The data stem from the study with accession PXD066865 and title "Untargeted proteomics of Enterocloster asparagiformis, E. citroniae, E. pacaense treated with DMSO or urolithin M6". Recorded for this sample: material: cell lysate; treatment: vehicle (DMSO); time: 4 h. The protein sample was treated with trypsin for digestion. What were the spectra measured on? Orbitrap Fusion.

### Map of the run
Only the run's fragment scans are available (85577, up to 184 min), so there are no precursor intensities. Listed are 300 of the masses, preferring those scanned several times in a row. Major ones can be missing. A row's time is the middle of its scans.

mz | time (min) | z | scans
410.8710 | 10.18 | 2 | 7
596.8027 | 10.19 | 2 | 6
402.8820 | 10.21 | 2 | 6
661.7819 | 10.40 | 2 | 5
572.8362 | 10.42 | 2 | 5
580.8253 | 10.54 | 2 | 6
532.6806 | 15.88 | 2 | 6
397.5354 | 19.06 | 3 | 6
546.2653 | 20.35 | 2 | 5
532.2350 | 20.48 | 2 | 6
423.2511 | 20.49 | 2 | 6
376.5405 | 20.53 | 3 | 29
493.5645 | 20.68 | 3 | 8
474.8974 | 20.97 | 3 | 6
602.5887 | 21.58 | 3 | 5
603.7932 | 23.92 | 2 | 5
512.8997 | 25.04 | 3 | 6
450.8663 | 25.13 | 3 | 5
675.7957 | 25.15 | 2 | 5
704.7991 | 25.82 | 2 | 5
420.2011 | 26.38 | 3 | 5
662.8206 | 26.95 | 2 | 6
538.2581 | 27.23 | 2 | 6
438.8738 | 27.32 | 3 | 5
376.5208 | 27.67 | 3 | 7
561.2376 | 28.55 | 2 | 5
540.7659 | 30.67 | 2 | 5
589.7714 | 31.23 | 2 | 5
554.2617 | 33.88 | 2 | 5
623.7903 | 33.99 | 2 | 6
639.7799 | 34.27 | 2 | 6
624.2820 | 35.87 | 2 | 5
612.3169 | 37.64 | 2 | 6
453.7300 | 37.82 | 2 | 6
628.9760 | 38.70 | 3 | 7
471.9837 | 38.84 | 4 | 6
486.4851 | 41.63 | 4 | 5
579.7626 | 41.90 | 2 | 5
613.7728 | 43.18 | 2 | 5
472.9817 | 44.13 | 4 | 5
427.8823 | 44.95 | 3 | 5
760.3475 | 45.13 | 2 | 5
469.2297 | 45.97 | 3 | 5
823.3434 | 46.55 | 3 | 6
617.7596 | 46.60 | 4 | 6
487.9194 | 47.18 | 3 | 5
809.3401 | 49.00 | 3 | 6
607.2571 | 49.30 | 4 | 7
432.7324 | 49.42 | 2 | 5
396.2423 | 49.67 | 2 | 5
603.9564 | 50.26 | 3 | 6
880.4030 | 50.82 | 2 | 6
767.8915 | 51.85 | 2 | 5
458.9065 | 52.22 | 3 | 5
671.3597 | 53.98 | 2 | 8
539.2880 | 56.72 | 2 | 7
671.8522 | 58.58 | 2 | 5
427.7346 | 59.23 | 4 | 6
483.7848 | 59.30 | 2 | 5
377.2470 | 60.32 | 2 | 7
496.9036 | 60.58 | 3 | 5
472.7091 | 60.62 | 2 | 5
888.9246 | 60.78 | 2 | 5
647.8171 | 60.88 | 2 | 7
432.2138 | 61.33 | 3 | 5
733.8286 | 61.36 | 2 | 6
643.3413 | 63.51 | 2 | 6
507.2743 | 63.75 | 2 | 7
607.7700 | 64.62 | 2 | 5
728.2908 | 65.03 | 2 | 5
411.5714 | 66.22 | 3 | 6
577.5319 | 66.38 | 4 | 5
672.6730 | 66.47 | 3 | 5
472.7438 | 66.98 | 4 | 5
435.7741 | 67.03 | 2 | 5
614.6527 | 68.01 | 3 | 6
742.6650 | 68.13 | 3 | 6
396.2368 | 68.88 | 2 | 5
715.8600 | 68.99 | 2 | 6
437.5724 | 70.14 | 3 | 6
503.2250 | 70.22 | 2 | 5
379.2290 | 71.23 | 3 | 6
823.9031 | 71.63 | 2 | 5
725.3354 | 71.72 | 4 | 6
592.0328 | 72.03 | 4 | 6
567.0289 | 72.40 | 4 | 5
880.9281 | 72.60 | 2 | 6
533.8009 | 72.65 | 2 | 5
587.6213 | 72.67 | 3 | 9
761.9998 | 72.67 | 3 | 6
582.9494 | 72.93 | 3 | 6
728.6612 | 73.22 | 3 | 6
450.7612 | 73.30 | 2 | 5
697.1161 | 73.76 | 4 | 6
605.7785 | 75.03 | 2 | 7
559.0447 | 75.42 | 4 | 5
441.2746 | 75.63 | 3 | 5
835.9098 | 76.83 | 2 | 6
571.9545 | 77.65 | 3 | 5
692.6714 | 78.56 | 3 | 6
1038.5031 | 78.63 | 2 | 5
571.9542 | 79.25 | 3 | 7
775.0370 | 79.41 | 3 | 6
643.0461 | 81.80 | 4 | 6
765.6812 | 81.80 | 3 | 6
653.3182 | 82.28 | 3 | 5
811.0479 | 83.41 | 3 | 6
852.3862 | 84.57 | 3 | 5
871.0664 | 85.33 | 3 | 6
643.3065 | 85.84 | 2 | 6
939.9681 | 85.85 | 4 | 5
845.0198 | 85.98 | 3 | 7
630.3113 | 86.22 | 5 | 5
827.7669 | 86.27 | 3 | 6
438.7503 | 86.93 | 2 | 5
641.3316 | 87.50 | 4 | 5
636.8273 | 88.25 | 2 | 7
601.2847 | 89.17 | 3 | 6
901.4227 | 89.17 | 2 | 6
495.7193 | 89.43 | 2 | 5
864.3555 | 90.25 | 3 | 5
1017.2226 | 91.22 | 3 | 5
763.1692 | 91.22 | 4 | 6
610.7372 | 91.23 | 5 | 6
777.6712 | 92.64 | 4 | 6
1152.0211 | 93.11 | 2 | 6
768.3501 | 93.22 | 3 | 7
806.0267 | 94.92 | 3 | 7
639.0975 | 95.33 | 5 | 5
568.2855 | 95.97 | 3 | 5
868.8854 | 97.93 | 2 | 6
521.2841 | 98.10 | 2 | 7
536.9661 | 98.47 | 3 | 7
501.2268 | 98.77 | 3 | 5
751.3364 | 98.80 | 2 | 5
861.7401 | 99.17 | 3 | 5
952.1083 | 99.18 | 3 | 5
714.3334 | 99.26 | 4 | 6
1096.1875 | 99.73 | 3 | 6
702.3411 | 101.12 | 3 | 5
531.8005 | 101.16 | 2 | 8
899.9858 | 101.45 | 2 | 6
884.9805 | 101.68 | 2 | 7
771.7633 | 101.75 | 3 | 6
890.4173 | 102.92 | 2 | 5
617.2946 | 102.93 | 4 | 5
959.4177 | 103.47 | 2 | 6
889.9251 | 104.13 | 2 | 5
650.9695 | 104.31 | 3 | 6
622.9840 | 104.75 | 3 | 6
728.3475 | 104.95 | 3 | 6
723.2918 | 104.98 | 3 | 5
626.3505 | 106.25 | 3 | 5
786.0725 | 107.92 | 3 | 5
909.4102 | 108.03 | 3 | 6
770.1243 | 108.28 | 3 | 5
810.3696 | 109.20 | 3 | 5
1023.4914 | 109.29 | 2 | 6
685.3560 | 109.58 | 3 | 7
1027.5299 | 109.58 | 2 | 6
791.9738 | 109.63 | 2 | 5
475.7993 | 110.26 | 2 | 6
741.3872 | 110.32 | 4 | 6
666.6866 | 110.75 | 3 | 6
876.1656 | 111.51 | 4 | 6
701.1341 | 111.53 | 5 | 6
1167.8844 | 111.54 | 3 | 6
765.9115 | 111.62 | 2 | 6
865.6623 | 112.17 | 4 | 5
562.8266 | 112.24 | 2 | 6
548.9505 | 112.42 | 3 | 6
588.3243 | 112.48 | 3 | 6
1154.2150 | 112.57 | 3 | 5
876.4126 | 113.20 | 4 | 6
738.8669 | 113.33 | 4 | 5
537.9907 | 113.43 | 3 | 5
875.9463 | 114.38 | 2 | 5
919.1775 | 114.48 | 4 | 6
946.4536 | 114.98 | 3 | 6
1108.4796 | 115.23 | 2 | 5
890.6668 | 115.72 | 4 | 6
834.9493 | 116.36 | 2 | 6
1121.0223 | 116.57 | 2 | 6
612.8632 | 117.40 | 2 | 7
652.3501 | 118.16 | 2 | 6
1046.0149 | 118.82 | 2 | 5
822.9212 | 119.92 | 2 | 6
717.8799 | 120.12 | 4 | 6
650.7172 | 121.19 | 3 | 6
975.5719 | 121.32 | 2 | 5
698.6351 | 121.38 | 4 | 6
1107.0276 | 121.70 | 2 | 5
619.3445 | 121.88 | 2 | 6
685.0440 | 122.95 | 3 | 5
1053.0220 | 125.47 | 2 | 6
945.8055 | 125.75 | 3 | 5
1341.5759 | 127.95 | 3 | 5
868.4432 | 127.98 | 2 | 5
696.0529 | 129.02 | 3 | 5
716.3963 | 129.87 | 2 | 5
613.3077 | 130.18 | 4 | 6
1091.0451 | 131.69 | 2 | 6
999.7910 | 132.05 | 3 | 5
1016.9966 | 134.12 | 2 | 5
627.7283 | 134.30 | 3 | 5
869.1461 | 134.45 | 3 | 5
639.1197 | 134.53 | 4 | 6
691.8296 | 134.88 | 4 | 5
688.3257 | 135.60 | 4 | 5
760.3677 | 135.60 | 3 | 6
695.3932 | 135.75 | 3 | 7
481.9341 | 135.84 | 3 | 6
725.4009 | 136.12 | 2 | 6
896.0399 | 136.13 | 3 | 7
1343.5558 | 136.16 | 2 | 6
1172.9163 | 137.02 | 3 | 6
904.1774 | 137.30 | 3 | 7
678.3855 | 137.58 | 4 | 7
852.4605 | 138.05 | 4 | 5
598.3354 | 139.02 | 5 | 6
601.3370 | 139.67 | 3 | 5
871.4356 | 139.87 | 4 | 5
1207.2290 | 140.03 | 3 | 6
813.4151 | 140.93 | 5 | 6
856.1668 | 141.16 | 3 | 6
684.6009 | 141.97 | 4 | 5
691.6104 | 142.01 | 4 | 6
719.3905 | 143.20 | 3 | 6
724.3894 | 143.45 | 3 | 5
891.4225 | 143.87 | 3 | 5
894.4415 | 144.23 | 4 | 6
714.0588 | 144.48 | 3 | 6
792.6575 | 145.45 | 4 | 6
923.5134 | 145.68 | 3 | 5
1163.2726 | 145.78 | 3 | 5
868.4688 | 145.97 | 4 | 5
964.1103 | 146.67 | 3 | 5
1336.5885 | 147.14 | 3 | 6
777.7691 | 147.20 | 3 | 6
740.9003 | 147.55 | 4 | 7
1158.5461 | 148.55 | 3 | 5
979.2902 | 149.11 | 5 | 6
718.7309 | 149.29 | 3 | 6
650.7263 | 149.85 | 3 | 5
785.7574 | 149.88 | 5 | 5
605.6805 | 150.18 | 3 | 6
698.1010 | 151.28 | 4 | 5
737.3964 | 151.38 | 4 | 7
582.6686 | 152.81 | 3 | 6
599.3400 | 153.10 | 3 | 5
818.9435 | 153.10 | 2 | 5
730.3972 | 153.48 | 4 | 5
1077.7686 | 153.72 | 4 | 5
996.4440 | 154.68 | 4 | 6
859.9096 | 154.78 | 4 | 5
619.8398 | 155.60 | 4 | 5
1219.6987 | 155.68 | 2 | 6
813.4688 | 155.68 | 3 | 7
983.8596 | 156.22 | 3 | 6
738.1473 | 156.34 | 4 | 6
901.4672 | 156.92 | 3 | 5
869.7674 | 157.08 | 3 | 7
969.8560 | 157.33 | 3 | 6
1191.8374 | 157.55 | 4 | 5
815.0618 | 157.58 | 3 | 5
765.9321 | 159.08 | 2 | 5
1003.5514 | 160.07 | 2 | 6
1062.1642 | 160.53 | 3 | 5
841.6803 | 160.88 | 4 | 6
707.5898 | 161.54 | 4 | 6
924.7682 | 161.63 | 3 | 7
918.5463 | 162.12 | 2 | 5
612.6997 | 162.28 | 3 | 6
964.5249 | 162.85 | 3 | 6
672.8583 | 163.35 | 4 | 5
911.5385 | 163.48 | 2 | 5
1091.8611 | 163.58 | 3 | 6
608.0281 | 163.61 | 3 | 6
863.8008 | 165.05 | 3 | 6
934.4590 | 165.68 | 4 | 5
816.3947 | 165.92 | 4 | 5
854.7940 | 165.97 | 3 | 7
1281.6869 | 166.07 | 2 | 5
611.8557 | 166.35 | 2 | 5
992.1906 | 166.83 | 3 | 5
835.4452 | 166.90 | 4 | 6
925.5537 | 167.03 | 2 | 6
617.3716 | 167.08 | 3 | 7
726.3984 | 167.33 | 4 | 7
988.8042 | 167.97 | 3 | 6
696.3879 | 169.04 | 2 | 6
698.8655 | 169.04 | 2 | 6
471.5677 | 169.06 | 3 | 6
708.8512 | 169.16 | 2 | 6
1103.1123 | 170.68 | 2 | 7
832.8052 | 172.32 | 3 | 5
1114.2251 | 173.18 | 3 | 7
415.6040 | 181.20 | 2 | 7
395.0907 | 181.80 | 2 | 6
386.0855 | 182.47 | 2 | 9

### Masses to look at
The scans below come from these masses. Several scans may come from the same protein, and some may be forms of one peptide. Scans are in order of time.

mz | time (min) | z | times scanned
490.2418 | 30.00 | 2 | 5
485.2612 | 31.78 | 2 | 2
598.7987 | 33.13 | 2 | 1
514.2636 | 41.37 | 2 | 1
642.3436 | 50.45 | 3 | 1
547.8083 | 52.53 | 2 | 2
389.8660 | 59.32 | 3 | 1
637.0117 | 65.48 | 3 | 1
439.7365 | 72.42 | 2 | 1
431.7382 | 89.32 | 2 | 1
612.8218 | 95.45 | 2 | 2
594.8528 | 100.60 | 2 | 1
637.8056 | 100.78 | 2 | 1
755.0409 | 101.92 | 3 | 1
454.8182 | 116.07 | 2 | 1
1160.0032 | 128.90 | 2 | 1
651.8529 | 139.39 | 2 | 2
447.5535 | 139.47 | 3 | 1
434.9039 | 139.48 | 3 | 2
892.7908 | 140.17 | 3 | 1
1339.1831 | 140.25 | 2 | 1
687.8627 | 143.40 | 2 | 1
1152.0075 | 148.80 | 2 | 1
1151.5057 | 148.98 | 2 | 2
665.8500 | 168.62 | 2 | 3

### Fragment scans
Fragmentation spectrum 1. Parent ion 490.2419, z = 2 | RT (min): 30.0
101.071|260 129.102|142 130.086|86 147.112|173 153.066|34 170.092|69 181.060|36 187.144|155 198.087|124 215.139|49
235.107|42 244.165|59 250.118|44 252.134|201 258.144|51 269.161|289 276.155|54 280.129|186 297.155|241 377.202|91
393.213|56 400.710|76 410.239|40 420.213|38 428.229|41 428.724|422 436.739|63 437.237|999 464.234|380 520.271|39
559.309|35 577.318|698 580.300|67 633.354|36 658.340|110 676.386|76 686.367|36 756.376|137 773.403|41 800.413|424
Candidate peptides:
- (ac)-M(ox)NVISTEK | very high, 99%
Interpreted peaks: y5+ = 577.318; y4+ = 464.234; y1+ = 147.112; y1-H2O+ = 129.102; y3+ = 377.202; y1-NH3+ = 130.086; y6+ = 676.386; y2+ = 276.155; y2-H2O+ = 258.144; y7-NH3+ = 773.403; y5-H2O+ = 559.309

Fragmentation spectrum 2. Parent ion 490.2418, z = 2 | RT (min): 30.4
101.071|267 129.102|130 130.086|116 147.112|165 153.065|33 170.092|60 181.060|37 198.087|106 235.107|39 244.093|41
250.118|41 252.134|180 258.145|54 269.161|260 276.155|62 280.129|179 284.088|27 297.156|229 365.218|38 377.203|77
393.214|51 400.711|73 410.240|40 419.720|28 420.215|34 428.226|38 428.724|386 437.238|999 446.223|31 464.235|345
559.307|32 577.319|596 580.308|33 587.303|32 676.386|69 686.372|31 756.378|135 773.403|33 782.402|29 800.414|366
Same precursor as scan 1 and at about the same time. Recurring here: scan 1's y1+, y2+, y3+, y4+, y5+ and y6+.
Candidate peptides:
- (ac)-M(ox)NVISTEK | very high, 99%
Interpreted peaks: y5+ = 577.319; y4+ = 464.235; y1+ = 147.112; y1-H2O+ = 129.102; y1-NH3+ = 130.086; y3+ = 377.203; y6+ = 676.386; y2+ = 276.155; y2-H2O+ = 258.145; y7-NH3+ = 773.403; y5-H2O+ = 559.307; y4-H2O+ = 446.223

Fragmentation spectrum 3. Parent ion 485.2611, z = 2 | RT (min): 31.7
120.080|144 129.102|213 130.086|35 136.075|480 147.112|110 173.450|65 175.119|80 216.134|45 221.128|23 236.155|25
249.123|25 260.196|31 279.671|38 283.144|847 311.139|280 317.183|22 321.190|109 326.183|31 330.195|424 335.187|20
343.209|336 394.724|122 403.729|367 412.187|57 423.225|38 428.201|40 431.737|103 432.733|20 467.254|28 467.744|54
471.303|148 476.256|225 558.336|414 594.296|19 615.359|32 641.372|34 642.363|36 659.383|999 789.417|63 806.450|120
Candidate peptides:
- YFTSKPAR | very high, 99%
Interpreted peaks: y6+ = 659.383; a2+ = 283.144; imm. Y = 136.075; y6++ = 330.195; y5+ = 558.336; y7++ = 403.729; y3+ = 343.209; b2+ = 311.139; prec-H2O++ = 476.256; y4+ = 471.303; imm. F = 120.080; y7-H2O++ = 394.724; y7+ = 806.450; y6-H2O++ = 321.190; y1+ = 175.119; b3+ = 412.187; int. SK = 216.134; y5++ = 279.671; y6-H2O+ = 641.372; y3-NH3+ = 326.183; int. FT = 249.123; y4++ = 236.155; int. FT-CO = 221.128; int. TSK = 317.183

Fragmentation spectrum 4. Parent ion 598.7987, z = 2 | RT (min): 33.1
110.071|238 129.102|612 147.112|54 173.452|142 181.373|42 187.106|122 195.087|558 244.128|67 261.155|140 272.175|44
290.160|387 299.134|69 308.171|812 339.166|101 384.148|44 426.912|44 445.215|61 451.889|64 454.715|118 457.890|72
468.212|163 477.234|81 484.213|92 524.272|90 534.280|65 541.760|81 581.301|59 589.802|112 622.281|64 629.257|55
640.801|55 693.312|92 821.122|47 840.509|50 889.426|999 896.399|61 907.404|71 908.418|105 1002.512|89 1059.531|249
Candidate peptides:
- HGIPVSESENK | very high, 99%
Interpreted peaks: y8+ = 889.426; b3+ = 308.171; y1-H2O+ = 129.102; b2+ = 195.087; b3-H2O+ = 290.160; y10+ = 1059.531; imm. H = 110.071; y2+ = 261.155; int. VS = 187.106; y6+ = 693.312; y9+ = 1002.512; y4+ = 477.234; y2-NH3+ = 244.128; y8++ = 445.215; y1+ = 147.112

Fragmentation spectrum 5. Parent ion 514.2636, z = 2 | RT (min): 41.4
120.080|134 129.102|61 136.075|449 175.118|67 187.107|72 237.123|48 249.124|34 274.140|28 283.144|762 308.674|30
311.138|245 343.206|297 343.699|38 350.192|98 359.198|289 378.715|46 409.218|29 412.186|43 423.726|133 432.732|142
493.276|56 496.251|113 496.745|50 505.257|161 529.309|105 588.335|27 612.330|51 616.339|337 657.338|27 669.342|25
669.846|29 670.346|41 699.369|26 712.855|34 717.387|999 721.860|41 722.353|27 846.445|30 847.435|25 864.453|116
Relative to scan 3, this peptide measures about 58.00 Da heavier. Recurring here: that scan's b2+, b3+, y1+ and y3+. Moved by the same mass, divided by the ion's charge: scan 3's y4+ to 529.309, y5+ to 616.339, y5++ to 308.674, y6+ to 717.387, y6++ to 359.198.
Candidate peptides:
- YFTSK(cm)PAR | moderate, 75%
- none of these | very low, 25%
Interpreted peaks: y6+ = 717.387; a2+ = 283.144; imm. Y = 136.075; y5+ = 616.339; y3+ = 343.206; y6++ = 359.198; b2+ = 311.138; prec-H2O++ = 505.257; y7++ = 432.732; imm. F = 120.080; y7-H2O++ = 423.726; y7+ = 864.453; y4+ = 529.309; y6-H2O++ = 350.192; y1+ = 175.118; b3+ = 412.186; int. FT = 249.124; y5++ = 308.674; y7-H2O+ = 846.445; int. SK(cm) = 274.140; y7-NH3+ = 847.435

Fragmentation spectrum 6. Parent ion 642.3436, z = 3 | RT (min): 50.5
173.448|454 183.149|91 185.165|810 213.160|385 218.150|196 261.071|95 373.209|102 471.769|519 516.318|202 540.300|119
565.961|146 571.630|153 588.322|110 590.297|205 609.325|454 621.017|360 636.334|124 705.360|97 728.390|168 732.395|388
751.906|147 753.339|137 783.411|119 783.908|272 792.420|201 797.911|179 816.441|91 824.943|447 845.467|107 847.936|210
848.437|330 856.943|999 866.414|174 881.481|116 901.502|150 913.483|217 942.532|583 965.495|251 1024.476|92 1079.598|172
Candidate peptides:
- VLEQM(ox)TKHPLTDQGIAK | very high, 99%
Interpreted peaks: y15++ = 856.943; a2+ = 185.165; y9+ = 942.532; y9++ = 471.769; y16+++ = 609.325; y15-CH4SO++ = 824.943; y7+ = 732.395; b2+ = 213.160; prec-CH4SO+++ = 621.017; y15-H2O++ 13C = 848.437; y14-NH3++ = 783.908; b8-H2O+ = 965.495; y16++ = 913.483; y15-H2O++ = 847.936; y5+ = 516.318; y14++ = 792.420; y2+ = 218.150; b14++ = 797.911; y10+ = 1079.598; y13++ = 728.390; y15+++ = 571.630; y14-H2O++ = 783.411; y10++ = 540.300; y16-CH4SO++ = 881.481; b10-H2O++ = 588.322; b12++ = 705.360

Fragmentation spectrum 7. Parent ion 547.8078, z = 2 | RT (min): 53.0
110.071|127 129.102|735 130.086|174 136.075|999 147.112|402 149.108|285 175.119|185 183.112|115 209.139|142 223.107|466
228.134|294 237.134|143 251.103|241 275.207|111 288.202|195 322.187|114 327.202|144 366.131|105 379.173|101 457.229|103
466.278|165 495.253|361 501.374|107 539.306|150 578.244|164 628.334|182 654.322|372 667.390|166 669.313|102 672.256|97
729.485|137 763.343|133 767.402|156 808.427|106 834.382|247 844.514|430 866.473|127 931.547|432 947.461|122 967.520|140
Candidate peptides:
- YSDEVILKK | high, 90%
Interpreted peaks: imm. Y = 136.075; y1-H2O+ = 129.102; a2+ = 223.107; y8+ = 931.547; y7+ = 844.514; y1+ = 147.112; b2+ = 251.103; y1-NH3+ = 130.086; y8++ = 466.278; y6+ = 729.485; y2+ = 275.207; y4+ = 501.374; b3+ = 366.131; int. DEVI = 457.229

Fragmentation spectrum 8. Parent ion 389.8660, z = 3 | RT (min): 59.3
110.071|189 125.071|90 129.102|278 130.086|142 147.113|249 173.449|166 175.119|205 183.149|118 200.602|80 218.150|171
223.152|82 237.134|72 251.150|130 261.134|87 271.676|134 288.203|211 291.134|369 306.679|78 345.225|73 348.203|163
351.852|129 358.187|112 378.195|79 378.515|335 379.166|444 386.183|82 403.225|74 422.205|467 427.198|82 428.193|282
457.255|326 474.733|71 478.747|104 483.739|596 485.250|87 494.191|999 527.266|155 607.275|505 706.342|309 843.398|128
Candidate peptides:
- NPIHVIDC[+58.0055]AK | high, 90%
Interpreted peaks: y4+ = 494.191; y5+ = 607.275; y7++ = 422.205; y3+ = 379.166; y6+ = 706.342; y1-H2O+ = 129.102; y1+ = 147.113; imm. H = 110.071; y2+ = 218.150; int. PIH = 348.203; y1-NH3+ = 130.086; int. IH = 251.150; y9+++ = 351.852; y7+ = 843.398; y8++ = 478.747; int. HV = 237.134

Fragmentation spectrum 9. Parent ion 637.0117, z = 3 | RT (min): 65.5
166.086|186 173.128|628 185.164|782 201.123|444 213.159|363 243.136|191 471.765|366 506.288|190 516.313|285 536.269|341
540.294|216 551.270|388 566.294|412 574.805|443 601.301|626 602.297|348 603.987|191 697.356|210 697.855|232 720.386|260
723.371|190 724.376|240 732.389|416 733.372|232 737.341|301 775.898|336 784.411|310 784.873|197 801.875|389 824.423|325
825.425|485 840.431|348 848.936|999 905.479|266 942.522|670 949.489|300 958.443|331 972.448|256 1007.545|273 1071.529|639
Compared with scan 6, the neutral mass is about 16.00 Da lighter. The peaks in common include scan 6's b2+, y5+, y7+, y9+, y9++ and y10++. Moved by the same mass, divided by the ion's charge: that scan's b12++ to 697.356, y13++ to 720.386, y14++ to 784.411, y15++ to 848.936, y15+++ to 566.294.
Candidate peptides:
- VLEQMTKHPLTDQGIAK | very high, 99%
Interpreted peaks: y15++ = 848.936; a2+ = 185.164; y9+ = 942.522; b5+ = 601.301; y2-NH3+ = 201.123; y7+ = 732.389; y15+++ = 566.294; y9++ = 471.765; b2+ = 213.159; y14-NH3++ = 775.898; y14++ = 784.411; b8-H2O+ = 949.489; y5+ = 516.313; y16++ = 905.479; y13++ = 720.386; b12++ 13C = 697.855; y10++ = 540.294; b12++ = 697.356; y16+++ = 603.987

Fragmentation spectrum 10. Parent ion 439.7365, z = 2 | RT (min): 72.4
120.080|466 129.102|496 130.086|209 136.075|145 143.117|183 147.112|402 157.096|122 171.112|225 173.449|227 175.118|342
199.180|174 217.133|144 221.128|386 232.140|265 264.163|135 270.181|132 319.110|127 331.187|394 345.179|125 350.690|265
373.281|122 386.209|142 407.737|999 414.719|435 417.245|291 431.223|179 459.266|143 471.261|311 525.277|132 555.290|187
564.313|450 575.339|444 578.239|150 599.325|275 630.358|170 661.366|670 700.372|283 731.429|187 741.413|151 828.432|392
Candidate peptides:
- M(ox)GVSDLIK | high, 90%
Interpreted peaks: prec-CH4SO++ = 407.737; y1-H2O+ = 129.102; y5+ = 575.339; y1+ = 147.112; y1-NH3+ = 130.086; y7+ = 731.429; prec-NH3++ = 431.223; y3+ = 373.281

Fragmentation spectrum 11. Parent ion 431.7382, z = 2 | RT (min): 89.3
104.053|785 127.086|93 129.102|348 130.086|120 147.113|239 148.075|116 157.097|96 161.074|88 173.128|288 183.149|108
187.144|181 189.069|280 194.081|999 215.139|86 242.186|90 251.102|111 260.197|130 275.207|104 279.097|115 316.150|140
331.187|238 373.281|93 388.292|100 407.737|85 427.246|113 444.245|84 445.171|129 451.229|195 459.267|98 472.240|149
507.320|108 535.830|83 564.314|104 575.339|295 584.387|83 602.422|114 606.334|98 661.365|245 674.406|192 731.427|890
Relative to scan 10, the neutral mass is about 16.00 Da lighter. Shared peaks include that scan's y1+, y3+, y5+ and y7+.
Candidate peptides:
- MGVSDLIK | very high, 99%
Interpreted peaks: y7+ = 731.427; imm. M = 104.053; y1-H2O+ = 129.102; y5+ = 575.339; b2+ = 189.069; y1+ = 147.113; y6+ = 674.406; int. SDL = 316.150; y2+ = 260.197; y1-NH3+ = 130.086; y3+ = 373.281; y2-H2O+ = 242.186; a2+ = 161.074

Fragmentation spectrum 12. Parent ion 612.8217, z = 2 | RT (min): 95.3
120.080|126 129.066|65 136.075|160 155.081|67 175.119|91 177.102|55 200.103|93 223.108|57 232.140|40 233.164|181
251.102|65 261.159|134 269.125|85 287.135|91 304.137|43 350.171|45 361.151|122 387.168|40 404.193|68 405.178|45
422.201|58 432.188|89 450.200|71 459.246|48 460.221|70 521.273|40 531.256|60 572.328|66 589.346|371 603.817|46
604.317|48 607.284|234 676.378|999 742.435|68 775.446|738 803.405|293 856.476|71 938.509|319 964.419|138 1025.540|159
Candidate peptides:
- AGASYVSPFLGR | very high, 99%
Interpreted peaks: y6+ = 676.378; y7+ = 775.446; y5+ = 589.346; y8+ = 938.509; int. FL-CO = 233.164; imm. Y = 136.075; y9+ = 1025.540; int. FL = 261.159; imm. F = 120.080; b3+ = 200.103; b4+ = 287.135; y1+ = 175.119; b5-H2O+ = 432.188; b4-H2O+ = 269.125; b5+ = 450.200; b2+ = 129.066; int. SY = 251.102; b6-H2O+ = 531.256; a5+ = 422.201; int. SY-CO = 223.108; prec-H2O++ 13C = 604.317; prec-H2O++ = 603.817; int. SYV = 350.171; y2+ = 232.140

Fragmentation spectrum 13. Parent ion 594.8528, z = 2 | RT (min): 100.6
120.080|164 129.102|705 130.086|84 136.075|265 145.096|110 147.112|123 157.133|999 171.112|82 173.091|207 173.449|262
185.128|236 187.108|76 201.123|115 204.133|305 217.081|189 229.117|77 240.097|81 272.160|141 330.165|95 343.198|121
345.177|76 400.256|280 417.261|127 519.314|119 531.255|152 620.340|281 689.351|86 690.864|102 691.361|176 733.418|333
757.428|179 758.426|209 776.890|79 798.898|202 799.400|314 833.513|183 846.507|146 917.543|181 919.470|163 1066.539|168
Candidate peptides:
- TAVALLGYPVGK | very high, 99%
Interpreted peaks: y1-H2O+ = 129.102; y7+ = 733.418; y2+ = 204.133; y6+ = 620.340; y4+ = 400.256; imm. Y = 136.075; b2+ = 173.091; y9+ = 917.543; y8+ = 846.507; b3+ = 272.160; y1+ = 147.112; b4+ = 343.198; a2+ = 145.096; y1-NH3+ = 130.086; y2-NH3+ = 187.108

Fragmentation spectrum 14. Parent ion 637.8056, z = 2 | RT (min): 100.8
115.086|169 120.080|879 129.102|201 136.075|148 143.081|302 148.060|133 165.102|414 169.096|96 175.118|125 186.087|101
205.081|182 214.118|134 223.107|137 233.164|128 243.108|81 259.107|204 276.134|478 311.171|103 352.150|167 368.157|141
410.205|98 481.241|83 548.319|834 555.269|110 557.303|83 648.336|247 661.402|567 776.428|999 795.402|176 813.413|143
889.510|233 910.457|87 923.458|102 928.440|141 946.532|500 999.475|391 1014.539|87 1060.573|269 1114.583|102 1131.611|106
Candidate peptides:
- FQADYKAVFGE | very high, 99%
Interpreted peaks: imm. F = 120.080; b2+ = 276.134; y9+ = 999.475; b2-NH3+ = 259.107; y2+ = 205.081; y7-H2O+ = 795.402; y3+ = 352.150; imm. Y = 136.075; y7+ = 813.413; y8+ = 928.440; y1+ = 148.060; b10-H2O++ = 555.269; b8+ = 923.458
Further peaks fit a co-eluting peptide: AAANGLDLPLYR, 2+, precursor 637.35. Ions: b2+ = 143.081; y1+ = 175.118; b3+ = 214.118; y4+ = 548.319; y5+ = 661.402; y6+ = 776.428; y7+ = 889.510; y8+ = 946.532; y9+ = 1060.573; y10+ = 1131.611

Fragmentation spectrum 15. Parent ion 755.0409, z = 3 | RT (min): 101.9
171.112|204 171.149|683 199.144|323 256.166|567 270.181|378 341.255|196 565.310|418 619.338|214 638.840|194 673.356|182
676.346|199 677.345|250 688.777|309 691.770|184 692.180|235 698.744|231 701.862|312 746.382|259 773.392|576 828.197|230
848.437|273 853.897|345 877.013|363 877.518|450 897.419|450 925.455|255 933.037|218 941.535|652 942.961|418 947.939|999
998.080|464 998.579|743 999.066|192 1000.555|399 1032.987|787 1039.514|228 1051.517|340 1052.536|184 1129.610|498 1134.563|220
Candidate peptides:
- VVGITSC[+58.0055]PSGVAHTYMAAEALK | high, 90%
Interpreted peaks: y18++ = 947.939; y20++ = 1032.987; a2+ = 171.149; y15++ = 773.392; b3+ = 256.166; y17++ = 897.419; int. VGI = 270.181; y16++ = 853.897; b2+ = 199.144; y10+ = 1134.563

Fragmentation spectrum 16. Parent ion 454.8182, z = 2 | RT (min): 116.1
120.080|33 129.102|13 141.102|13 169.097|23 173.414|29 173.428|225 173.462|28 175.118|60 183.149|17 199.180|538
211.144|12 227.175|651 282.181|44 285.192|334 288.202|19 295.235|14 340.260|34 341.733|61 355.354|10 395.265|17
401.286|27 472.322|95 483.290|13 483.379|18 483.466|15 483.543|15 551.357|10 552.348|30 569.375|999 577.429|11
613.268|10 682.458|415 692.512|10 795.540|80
Candidate peptides:
- ILLPAILR | very high, 99%
Interpreted peaks: y5+ = 569.375; b2+ = 227.175; a2+ = 199.180; y6+ = 682.458; y5++ = 285.192; y4+ = 472.322; y7+ = 795.540; y6++ = 341.733; y1+ = 175.118; int. LPA = 282.181; b3+ = 340.260; y5-NH3+ = 552.348; y3+ = 401.286; int. PA = 169.097; y2+ = 288.202; int. LP-CO = 183.149; int. LLPA = 395.265; int. PA-CO = 141.102; int. LP = 211.144

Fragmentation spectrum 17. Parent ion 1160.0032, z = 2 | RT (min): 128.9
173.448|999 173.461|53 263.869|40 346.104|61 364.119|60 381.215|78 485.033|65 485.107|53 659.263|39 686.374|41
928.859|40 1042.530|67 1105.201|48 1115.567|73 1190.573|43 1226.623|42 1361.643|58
Candidate peptides:
- TTC[+58.0055]FLADM[+15.9949]GDFATFNEVYAK at M+1 | low, 60%
- none of these | low, 40%
Interpreted peaks: y3+ = 381.215; y9+ = 1042.530; b3-H2O+ = 346.104; b3+ = 364.119; y12+ = 1361.643

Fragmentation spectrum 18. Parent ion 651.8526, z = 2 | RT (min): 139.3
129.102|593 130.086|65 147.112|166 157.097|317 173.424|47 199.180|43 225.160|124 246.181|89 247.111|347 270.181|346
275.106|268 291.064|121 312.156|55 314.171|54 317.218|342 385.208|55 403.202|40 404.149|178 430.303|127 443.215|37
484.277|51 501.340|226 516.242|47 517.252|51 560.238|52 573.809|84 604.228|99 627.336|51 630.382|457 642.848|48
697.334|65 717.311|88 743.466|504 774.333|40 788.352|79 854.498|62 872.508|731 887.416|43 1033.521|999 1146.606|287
Candidate peptides:
- GVLC[+58.0055]EIEAIAVK | high, 90%
Interpreted peaks: y9+ = 1033.521; y8+ = 872.508; a2+ = 129.102; y7+ = 743.466; y6+ = 630.382; int. LC[+58.0055]-CO = 247.111; b3+ = 270.181; y3+ = 317.218; b2+ = 157.097; y10+ = 1146.606; int. LC[+58.0055] = 275.106; y5+ = 501.340; int. LC[+58.0055]E = 404.149; y1+ = 147.112; y4+ = 430.303; int. C[+58.0055]E = 291.064; y2+ = 246.181; y10++ = 573.809; y1-NH3+ = 130.086; y8-H2O+ = 854.498; int. EAIA = 385.208; int. IEA = 314.171; b5+ = 560.238; prec-H2O++ = 642.848; int. EIEA = 443.215

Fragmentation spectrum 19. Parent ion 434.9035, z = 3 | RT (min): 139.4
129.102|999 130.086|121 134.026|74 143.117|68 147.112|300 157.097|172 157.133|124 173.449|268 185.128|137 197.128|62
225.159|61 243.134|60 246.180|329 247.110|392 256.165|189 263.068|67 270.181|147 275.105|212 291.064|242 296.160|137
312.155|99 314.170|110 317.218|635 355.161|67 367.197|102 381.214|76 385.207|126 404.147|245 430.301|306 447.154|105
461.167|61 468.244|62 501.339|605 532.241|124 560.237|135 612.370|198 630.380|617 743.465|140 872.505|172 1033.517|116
The same neutral mass as scan 18, in a different charge state and at about the same time. The peaks in common include that scan's y2+, y3+, y4+, y5+, y6+, y7+, y8+ and y9+.
Candidate peptides:
- GVLC[+58.0055]EIEAIAVK | high, 90%
Interpreted peaks: a2+ = 129.102; y3+ = 317.218; y6+ = 630.380; y5+ = 501.339; int. LC[+58.0055]-CO = 247.110; y2+ = 246.180; y4+ = 430.301; y1+ = 147.112; int. LC[+58.0055]E = 404.147; int. C[+58.0055]E = 291.064; int. LC[+58.0055] = 275.105; y6-H2O+ = 612.370; int. AIA = 256.165; b2+ = 157.097; y8+ = 872.505; b3+ = 270.181; y7+ = 743.465; int. AI = 185.128; int. IEA-H2O = 296.160; b5+ = 560.237; int. EAIA = 385.207; int. AI-CO = 157.133; a5+ = 532.241; y1-NH3+ = 130.086; y9+ = 1033.517; int. IEA = 314.170; int. C[+58.0055]E-CO = 263.068; int. EI = 243.134

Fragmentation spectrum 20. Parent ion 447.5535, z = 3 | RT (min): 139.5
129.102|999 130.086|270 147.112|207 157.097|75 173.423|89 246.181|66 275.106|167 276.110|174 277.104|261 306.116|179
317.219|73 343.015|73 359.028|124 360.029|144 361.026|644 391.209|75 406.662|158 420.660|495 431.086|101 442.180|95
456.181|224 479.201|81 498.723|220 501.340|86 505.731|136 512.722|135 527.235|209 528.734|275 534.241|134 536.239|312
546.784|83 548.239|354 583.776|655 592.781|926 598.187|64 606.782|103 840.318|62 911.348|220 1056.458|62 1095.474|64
Candidate peptides:
- GVLC(cm)EIEAIAVK with a calcium ion in place of two protons (+37.947 Da) (unlocalised) | low, 40%
- none of these | low, 60%
Interpreted peaks: a2+ = 129.102; y10++ = 592.781; y10-H2O++ = 583.776; y9++ = 536.239; y1-NH3+ = 130.086; b8+ = 911.348; y9-H2O++ = 527.235; y1+ = 147.112; int. LC[+58.0055] = 275.106; y5+ = 501.340; b2+ = 157.097; y3+ = 317.219; y2+ = 246.181; b5+ = 598.187; b10+ = 1095.474; b7+ = 840.318

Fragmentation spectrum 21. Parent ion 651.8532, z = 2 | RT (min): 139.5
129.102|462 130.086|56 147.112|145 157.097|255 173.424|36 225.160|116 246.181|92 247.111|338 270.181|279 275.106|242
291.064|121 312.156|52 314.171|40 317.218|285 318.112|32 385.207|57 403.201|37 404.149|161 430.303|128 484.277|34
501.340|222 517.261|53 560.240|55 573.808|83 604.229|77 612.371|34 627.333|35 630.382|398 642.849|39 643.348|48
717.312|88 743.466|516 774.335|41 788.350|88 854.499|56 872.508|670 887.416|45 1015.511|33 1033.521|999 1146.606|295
The same precursor as scan 18 and at about the same time. Shared peaks include scan 18's y4+, y5+, y6+, y7+, y8+, y9+, y10+ and y10++.
Candidate peptides:
- GVLC[+58.0055]EIEAIAVK | high, 90%
Interpreted peaks: y9+ = 1033.521; y8+ = 872.508; y7+ = 743.466; a2+ = 129.102; y6+ = 630.382; int. LC[+58.0055]-CO = 247.111; y10+ = 1146.606; y3+ = 317.218; b3+ = 270.181; b2+ = 157.097; int. LC[+58.0055] = 275.106; y5+ = 501.340; int. LC[+58.0055]E = 404.149; y1+ = 147.112; y4+ = 430.303; int. C[+58.0055]E = 291.064; y2+ = 246.181; y10++ = 573.808; int. EAIA = 385.207; y1-NH3+ = 130.086; y8-H2O+ = 854.499; b5+ = 560.240; y9++ = 517.261; prec-H2O++ 13C = 643.348; int. IEA = 314.171; prec-H2O++ = 642.849; y6-H2O+ = 612.371; y9-H2O+ = 1015.511

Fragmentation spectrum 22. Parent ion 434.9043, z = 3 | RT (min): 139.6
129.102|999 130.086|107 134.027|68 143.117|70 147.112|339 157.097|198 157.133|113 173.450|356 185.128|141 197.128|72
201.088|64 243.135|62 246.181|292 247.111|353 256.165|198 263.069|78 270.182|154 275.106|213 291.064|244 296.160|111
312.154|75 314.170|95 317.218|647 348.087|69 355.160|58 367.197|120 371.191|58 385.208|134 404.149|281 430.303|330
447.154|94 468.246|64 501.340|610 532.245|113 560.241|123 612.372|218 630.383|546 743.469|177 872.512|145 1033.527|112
Same neutral mass as scan 18, in a different charge state and at about the same time. Recurring here: scan 18's y2+, y3+, y4+, y5+, y6+, y7+, y8+ and y9+.
Candidate peptides:
- GVLC[+58.0055]EIEAIAVK | high, 90%
Interpreted peaks: a2+ = 129.102; y3+ = 317.218; y5+ = 501.340; y6+ = 630.383; int. LC[+58.0055]-CO = 247.111; y1+ = 147.112; y4+ = 430.303; y2+ = 246.181; int. LC[+58.0055]E = 404.149; int. C[+58.0055]E = 291.064; y6-H2O+ = 612.372; int. LC[+58.0055] = 275.106; int. AIA = 256.165; b2+ = 157.097; y7+ = 743.469; b3+ = 270.182; y8+ = 872.512; int. AI = 185.128; int. EAIA = 385.208; b5+ = 560.241; int. AI-CO = 157.133; a5+ = 532.245; y9+ = 1033.527; int. IEA-H2O = 296.160; y1-NH3+ = 130.086; int. IEA = 314.170; int. C[+58.0055]E-CO = 263.069; int. EA = 201.088; int. EI = 243.135

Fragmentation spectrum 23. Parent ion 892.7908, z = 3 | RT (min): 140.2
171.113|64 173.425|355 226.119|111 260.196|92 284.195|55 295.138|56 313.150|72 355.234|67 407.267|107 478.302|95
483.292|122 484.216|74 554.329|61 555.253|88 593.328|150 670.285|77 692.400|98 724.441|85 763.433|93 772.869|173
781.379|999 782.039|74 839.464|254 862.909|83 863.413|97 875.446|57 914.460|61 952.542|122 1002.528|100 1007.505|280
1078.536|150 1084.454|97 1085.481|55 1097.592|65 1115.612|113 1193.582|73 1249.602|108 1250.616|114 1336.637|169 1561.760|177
Candidate peptides:
- VALAQAGIDLYPGASGNADEAVDAFLK | very high, 99%
Interpreted peaks: y16++ = 781.379; y9+ = 1007.505; b9+ = 839.464; y16+ = 1561.760; y16-NH3++ = 772.869; y13+ = 1336.637; y10+ = 1078.536; y5+ = 593.328; b5+ = 483.292; b10+ = 952.542; y12+ 13C = 1250.616; b11+ = 1115.612; int. PGA = 226.119; y12+ = 1249.602; y3+ = 407.267; y6+ = 692.400; y17++ 13C = 863.413; y4+ = 478.302; y7+ = 763.433; y2+ = 260.196; b8+ = 724.441; y17++ = 862.909; int. PGASGN = 484.216; int. PGAS = 313.150; b4+ = 355.234; b11-H2O+ = 1097.592; b2+ = 171.113; b6+ = 554.329; y8-NH3+ = 875.446; b3+ = 284.195

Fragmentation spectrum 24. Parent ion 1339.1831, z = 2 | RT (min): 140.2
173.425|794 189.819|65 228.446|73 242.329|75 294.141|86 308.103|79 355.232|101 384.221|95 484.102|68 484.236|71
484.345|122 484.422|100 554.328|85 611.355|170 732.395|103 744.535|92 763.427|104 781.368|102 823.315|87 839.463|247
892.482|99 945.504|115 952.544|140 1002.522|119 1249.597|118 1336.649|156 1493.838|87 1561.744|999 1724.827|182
Candidate peptides:
- VALAQAGIDLYPGASGNADEAVDAFLK at M+1 | high, 90%
Interpreted peaks: y16+ = 1561.744; b9+ = 839.463; y17+ = 1724.827; b7+ = 611.355; y13+ = 1336.649; b10+ = 952.544; y12+ = 1249.597; y7+ = 763.427; y16++ = 781.368; b4+ = 355.232; y8+ = 892.482; int. ALAQ = 384.221; b6+ = 554.328

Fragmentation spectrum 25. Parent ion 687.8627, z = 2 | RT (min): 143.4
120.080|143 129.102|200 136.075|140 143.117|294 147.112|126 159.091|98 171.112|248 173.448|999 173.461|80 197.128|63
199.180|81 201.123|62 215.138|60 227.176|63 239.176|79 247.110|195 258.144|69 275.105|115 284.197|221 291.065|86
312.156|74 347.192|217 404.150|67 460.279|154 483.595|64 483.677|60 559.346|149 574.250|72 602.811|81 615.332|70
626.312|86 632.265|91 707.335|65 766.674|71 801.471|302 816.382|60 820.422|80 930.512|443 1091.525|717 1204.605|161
Candidate peptides:
- GLLC[+58.0055]EIEVIAEK | high, 90%
Interpreted peaks: y9+ = 1091.525; y8+ = 930.512; y7+ = 801.471; a2+ = 143.117; b2+ = 171.112; b3+ = 284.197; y3+ = 347.192; y1-H2O+ = 129.102; int. LC[+58.0055]-CO = 247.110; y10+ = 1204.605; y4+ = 460.279; y5+ = 559.346; y1+ = 147.112; int. LC[+58.0055] = 275.105; int. C[+58.0055]E = 291.065; int. LL-CO = 199.180; y10++ = 602.811; b5+ = 574.250; y2-H2O+ = 258.144; int. LC[+58.0055]E = 404.150; int. LL = 227.176; b7+ = 816.382

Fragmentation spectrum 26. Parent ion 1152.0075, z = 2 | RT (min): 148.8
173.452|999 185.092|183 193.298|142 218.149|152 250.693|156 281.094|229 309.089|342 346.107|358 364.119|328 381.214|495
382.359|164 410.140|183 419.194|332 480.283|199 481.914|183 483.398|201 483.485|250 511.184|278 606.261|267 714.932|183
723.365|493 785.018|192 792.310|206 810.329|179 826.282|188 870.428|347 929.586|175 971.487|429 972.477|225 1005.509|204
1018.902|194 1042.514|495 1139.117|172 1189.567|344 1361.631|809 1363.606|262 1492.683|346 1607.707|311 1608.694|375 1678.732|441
Candidate peptides:
- TTC[+58.0055]FLADMGDFATFNEVYAK at M+1 | high, 90%
Interpreted peaks: y12+ = 1361.631; y3+ = 381.214; y9+ = 1042.514; y6+ = 723.365; y15+ = 1678.732; y8+ = 971.487; b3-H2O+ = 346.107; y7+ = 870.428; y13+ = 1492.683; y10+ = 1189.567; int. C[+58.0055]F = 309.089; b3+ = 364.119; y14+ = 1607.707; b4+ = 511.184; b5-H2O+ = 606.261; int. C[+58.0055]F-CO = 281.094; b7-H2O+ = 792.310; y4+ = 480.283; b2-H2O+ = 185.092; int. TC[+58.0055]F = 410.140; b7+ = 810.329; y2+ = 218.149

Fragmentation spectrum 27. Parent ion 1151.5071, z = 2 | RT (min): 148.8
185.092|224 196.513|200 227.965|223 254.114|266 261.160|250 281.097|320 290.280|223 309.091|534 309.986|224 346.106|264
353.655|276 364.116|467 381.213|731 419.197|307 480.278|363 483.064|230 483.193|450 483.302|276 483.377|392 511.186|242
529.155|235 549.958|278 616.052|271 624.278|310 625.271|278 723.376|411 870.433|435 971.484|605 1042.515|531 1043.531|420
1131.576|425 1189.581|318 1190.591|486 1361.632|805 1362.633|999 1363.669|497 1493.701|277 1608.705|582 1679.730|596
Candidate peptides:
- TTC[+58.0055]FLADMGDFATFNEVYAK | high, 90%
Interpreted peaks: y12+ 13C = 1362.633; y12+ = 1361.632; y3+ = 381.213; y8+ = 971.484; y9+ = 1042.515; b3+ = 364.116; a4+ = 483.193; y7+ = 870.433; y6+ = 723.376; y4+ = 480.278; y10+ = 1189.581; b5+ = 624.278; b3-H2O+ = 346.106; b4+ = 511.186; b2-H2O+ = 185.092

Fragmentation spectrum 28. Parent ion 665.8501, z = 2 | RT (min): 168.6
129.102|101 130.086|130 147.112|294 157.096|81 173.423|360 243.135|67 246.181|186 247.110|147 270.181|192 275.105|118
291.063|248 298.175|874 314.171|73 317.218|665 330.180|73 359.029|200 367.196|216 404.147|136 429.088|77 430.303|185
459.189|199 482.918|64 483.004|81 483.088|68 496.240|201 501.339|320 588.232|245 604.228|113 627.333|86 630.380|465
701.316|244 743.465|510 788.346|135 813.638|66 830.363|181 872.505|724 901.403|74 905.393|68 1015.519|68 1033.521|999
Candidate peptides:
- [+27.9949]-GVLC[+58.0055]EIEAIAVK | low, 40%
- none of these | low, 60%
Interpreted peaks: y9+ = 1033.521; b3+ = 298.175; y8+ = 872.505; y3+ = 317.218; y7+ = 743.465; y6+ = 630.380; y5+ = 501.339; y1+ = 147.112; int. C[+58.0055]E = 291.063; b5+ = 588.232; b6+ = 701.316; b4+ = 459.189; a3+ = 270.181; y2+ = 246.181; y4+ = 430.303; b7+ = 830.363; int. LC[+58.0055]-CO = 247.110; int. LC[+58.0055]E = 404.147; y1-NH3+ = 130.086; int. LC[+58.0055] = 275.105; y1-H2O+ = 129.102; a2+ = 157.096; b8+ = 901.403; int. IEA = 314.171; y9-H2O+ = 1015.519; int. EI = 243.135

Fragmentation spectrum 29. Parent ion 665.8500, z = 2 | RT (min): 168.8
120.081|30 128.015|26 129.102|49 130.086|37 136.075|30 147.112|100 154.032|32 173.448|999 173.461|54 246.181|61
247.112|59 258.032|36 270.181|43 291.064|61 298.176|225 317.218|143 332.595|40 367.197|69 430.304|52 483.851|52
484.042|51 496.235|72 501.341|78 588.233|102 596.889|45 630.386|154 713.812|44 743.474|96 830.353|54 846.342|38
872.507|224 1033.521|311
Candidate peptides:
- [+27.9949]-GVLC[+58.0055]EIEAIAVK | low, 40%
- none of these | low, 60%
Interpreted peaks: y9+ = 1033.521; b3+ = 298.176; y8+ = 872.507; y6+ = 630.386; y3+ = 317.218; b5+ = 588.233; y1+ = 147.112; y7+ = 743.474; y5+ = 501.341; y2+ = 246.181; int. C[+58.0055]E = 291.064; b7+ = 830.353; y4+ = 430.304; y1-H2O+ = 129.102; a3+ = 270.181; y1-NH3+ = 130.086

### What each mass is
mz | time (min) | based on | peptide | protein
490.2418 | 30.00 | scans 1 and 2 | (ac)-M(ox)NVISTEK | RidA family protein (A0ABV1D5U2)
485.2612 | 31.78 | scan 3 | YFTSKPAR | RidA family protein (A0ABV1D5U2)
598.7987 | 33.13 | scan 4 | HGIPVSESENK | bis(5'-nucleosyl)-tetraphosphatase (symmetrical) (C0D9L3)
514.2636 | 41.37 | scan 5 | YFTSK(cm)PAR (uncertain) | RidA family protein (A0ABV1D5U2), if the peptide is right
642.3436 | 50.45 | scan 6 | VLEQM(ox)TKHPLTDQGIAK | tal
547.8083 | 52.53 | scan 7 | YSDEVILKK | bis(5'-nucleosyl)-tetraphosphatase (symmetrical) (C0D9L3)
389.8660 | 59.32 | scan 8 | NPIHVIDC[+58.0055]AK | tal
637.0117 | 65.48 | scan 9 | VLEQMTKHPLTDQGIAK | tal
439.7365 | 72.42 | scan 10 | M(ox)GVSDLIK | PTS fructose-like transporter subunit IIB (A0ABV1DA73)
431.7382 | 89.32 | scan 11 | MGVSDLIK | PTS fructose-like transporter subunit IIB (A0ABV1DA73)
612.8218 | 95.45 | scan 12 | AGASYVSPFLGR | tal
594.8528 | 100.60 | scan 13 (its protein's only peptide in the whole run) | TAVALLGYPVGK | dapA (rests on one peptide)
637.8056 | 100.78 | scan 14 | FQADYKAVFGE | tal
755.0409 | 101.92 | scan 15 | VVGITSC[+58.0055]PSGVAHTYMAAEALK | PTS fructose-like transporter subunit IIB (A0ABV1DA73)
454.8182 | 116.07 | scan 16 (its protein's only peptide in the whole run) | ILLPAILR | mraZ (rests on one peptide)
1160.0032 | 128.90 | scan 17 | TTC[+58.0055]FLADM[+15.9949]GDFATFNEVYAK at M+1 (uncertain) | RidA family protein (A0ABV1D5U2), if the peptide is right
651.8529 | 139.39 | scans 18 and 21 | GVLC[+58.0055]EIEAIAVK | RidA family protein (A0ABV1D5U2)
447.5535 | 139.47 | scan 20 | GVLC(cm)EIEAIAVK, carrying a calcium ion in place of two protons (+37.947 Da) at an undetermined site (only a guess) | RidA family protein (A0ABV1D5U2), if the peptide is right
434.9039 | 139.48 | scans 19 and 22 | GVLC[+58.0055]EIEAIAVK | RidA family protein (A0ABV1D5U2)
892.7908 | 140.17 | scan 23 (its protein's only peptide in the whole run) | VALAQAGIDLYPGASGNADEAVDAFLK | NifB/NifX family molybdenum-iron cluster-binding protein (A0ABV1D9H6) (rests on one peptide)
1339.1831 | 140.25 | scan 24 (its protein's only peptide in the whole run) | VALAQAGIDLYPGASGNADEAVDAFLK at M+1 | NifB/NifX family molybdenum-iron cluster-binding protein (A0ABV1D9H6) (rests on one peptide)
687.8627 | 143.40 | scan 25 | GLLC[+58.0055]EIEVIAEK | a variant or close relative of RidA family protein (A0ABV1D5U2)
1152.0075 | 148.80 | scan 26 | TTC[+58.0055]FLADMGDFATFNEVYAK at M+1 | RidA family protein (A0ABV1D5U2)
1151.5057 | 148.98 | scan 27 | TTC[+58.0055]FLADMGDFATFNEVYAK | RidA family protein (A0ABV1D5U2)
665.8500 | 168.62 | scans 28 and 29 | [+27.9949]-GVLC[+58.0055]EIEAIAVK (only a guess) | RidA family protein (A0ABV1D5U2), if the peptide is right

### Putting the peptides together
- Scans 1, 2, 3, 18, 19, 21, 22, 25, 26 and 27: 5 peptides of RidA family protein (WMQ36_12390, A0ABV1D5U2, Enterocloster hominis) or of its close relatives. Scans 5, 17, 20, 28 and 29 may belong here too.
- Scans 4 and 7: 2 peptides of bis(5'-nucleosyl)-tetraphosphatase (symmetrical) (CLOSTASPAR_05963, C0D9L3, [Clostridium] asparagiforme). These scans cover residues 61-69 and 73-83 of its 203 residues.
- Scans 6, 8, 9, 12 and 14: 4 peptides of Probable transaldolase (tal, C0DBD3, [Clostridium] asparagiforme). These scans cover residues 128-139, 174-183 and 195-222 of its 222 residues.
- Scans 10, 11 and 15: 2 peptides of PTS fructose-like transporter subunit IIB (WMQ36_17040, A0ABV1DA73, Enterocloster hominis). These scans cover residues 3-24 and 81-88 of its 102 residues.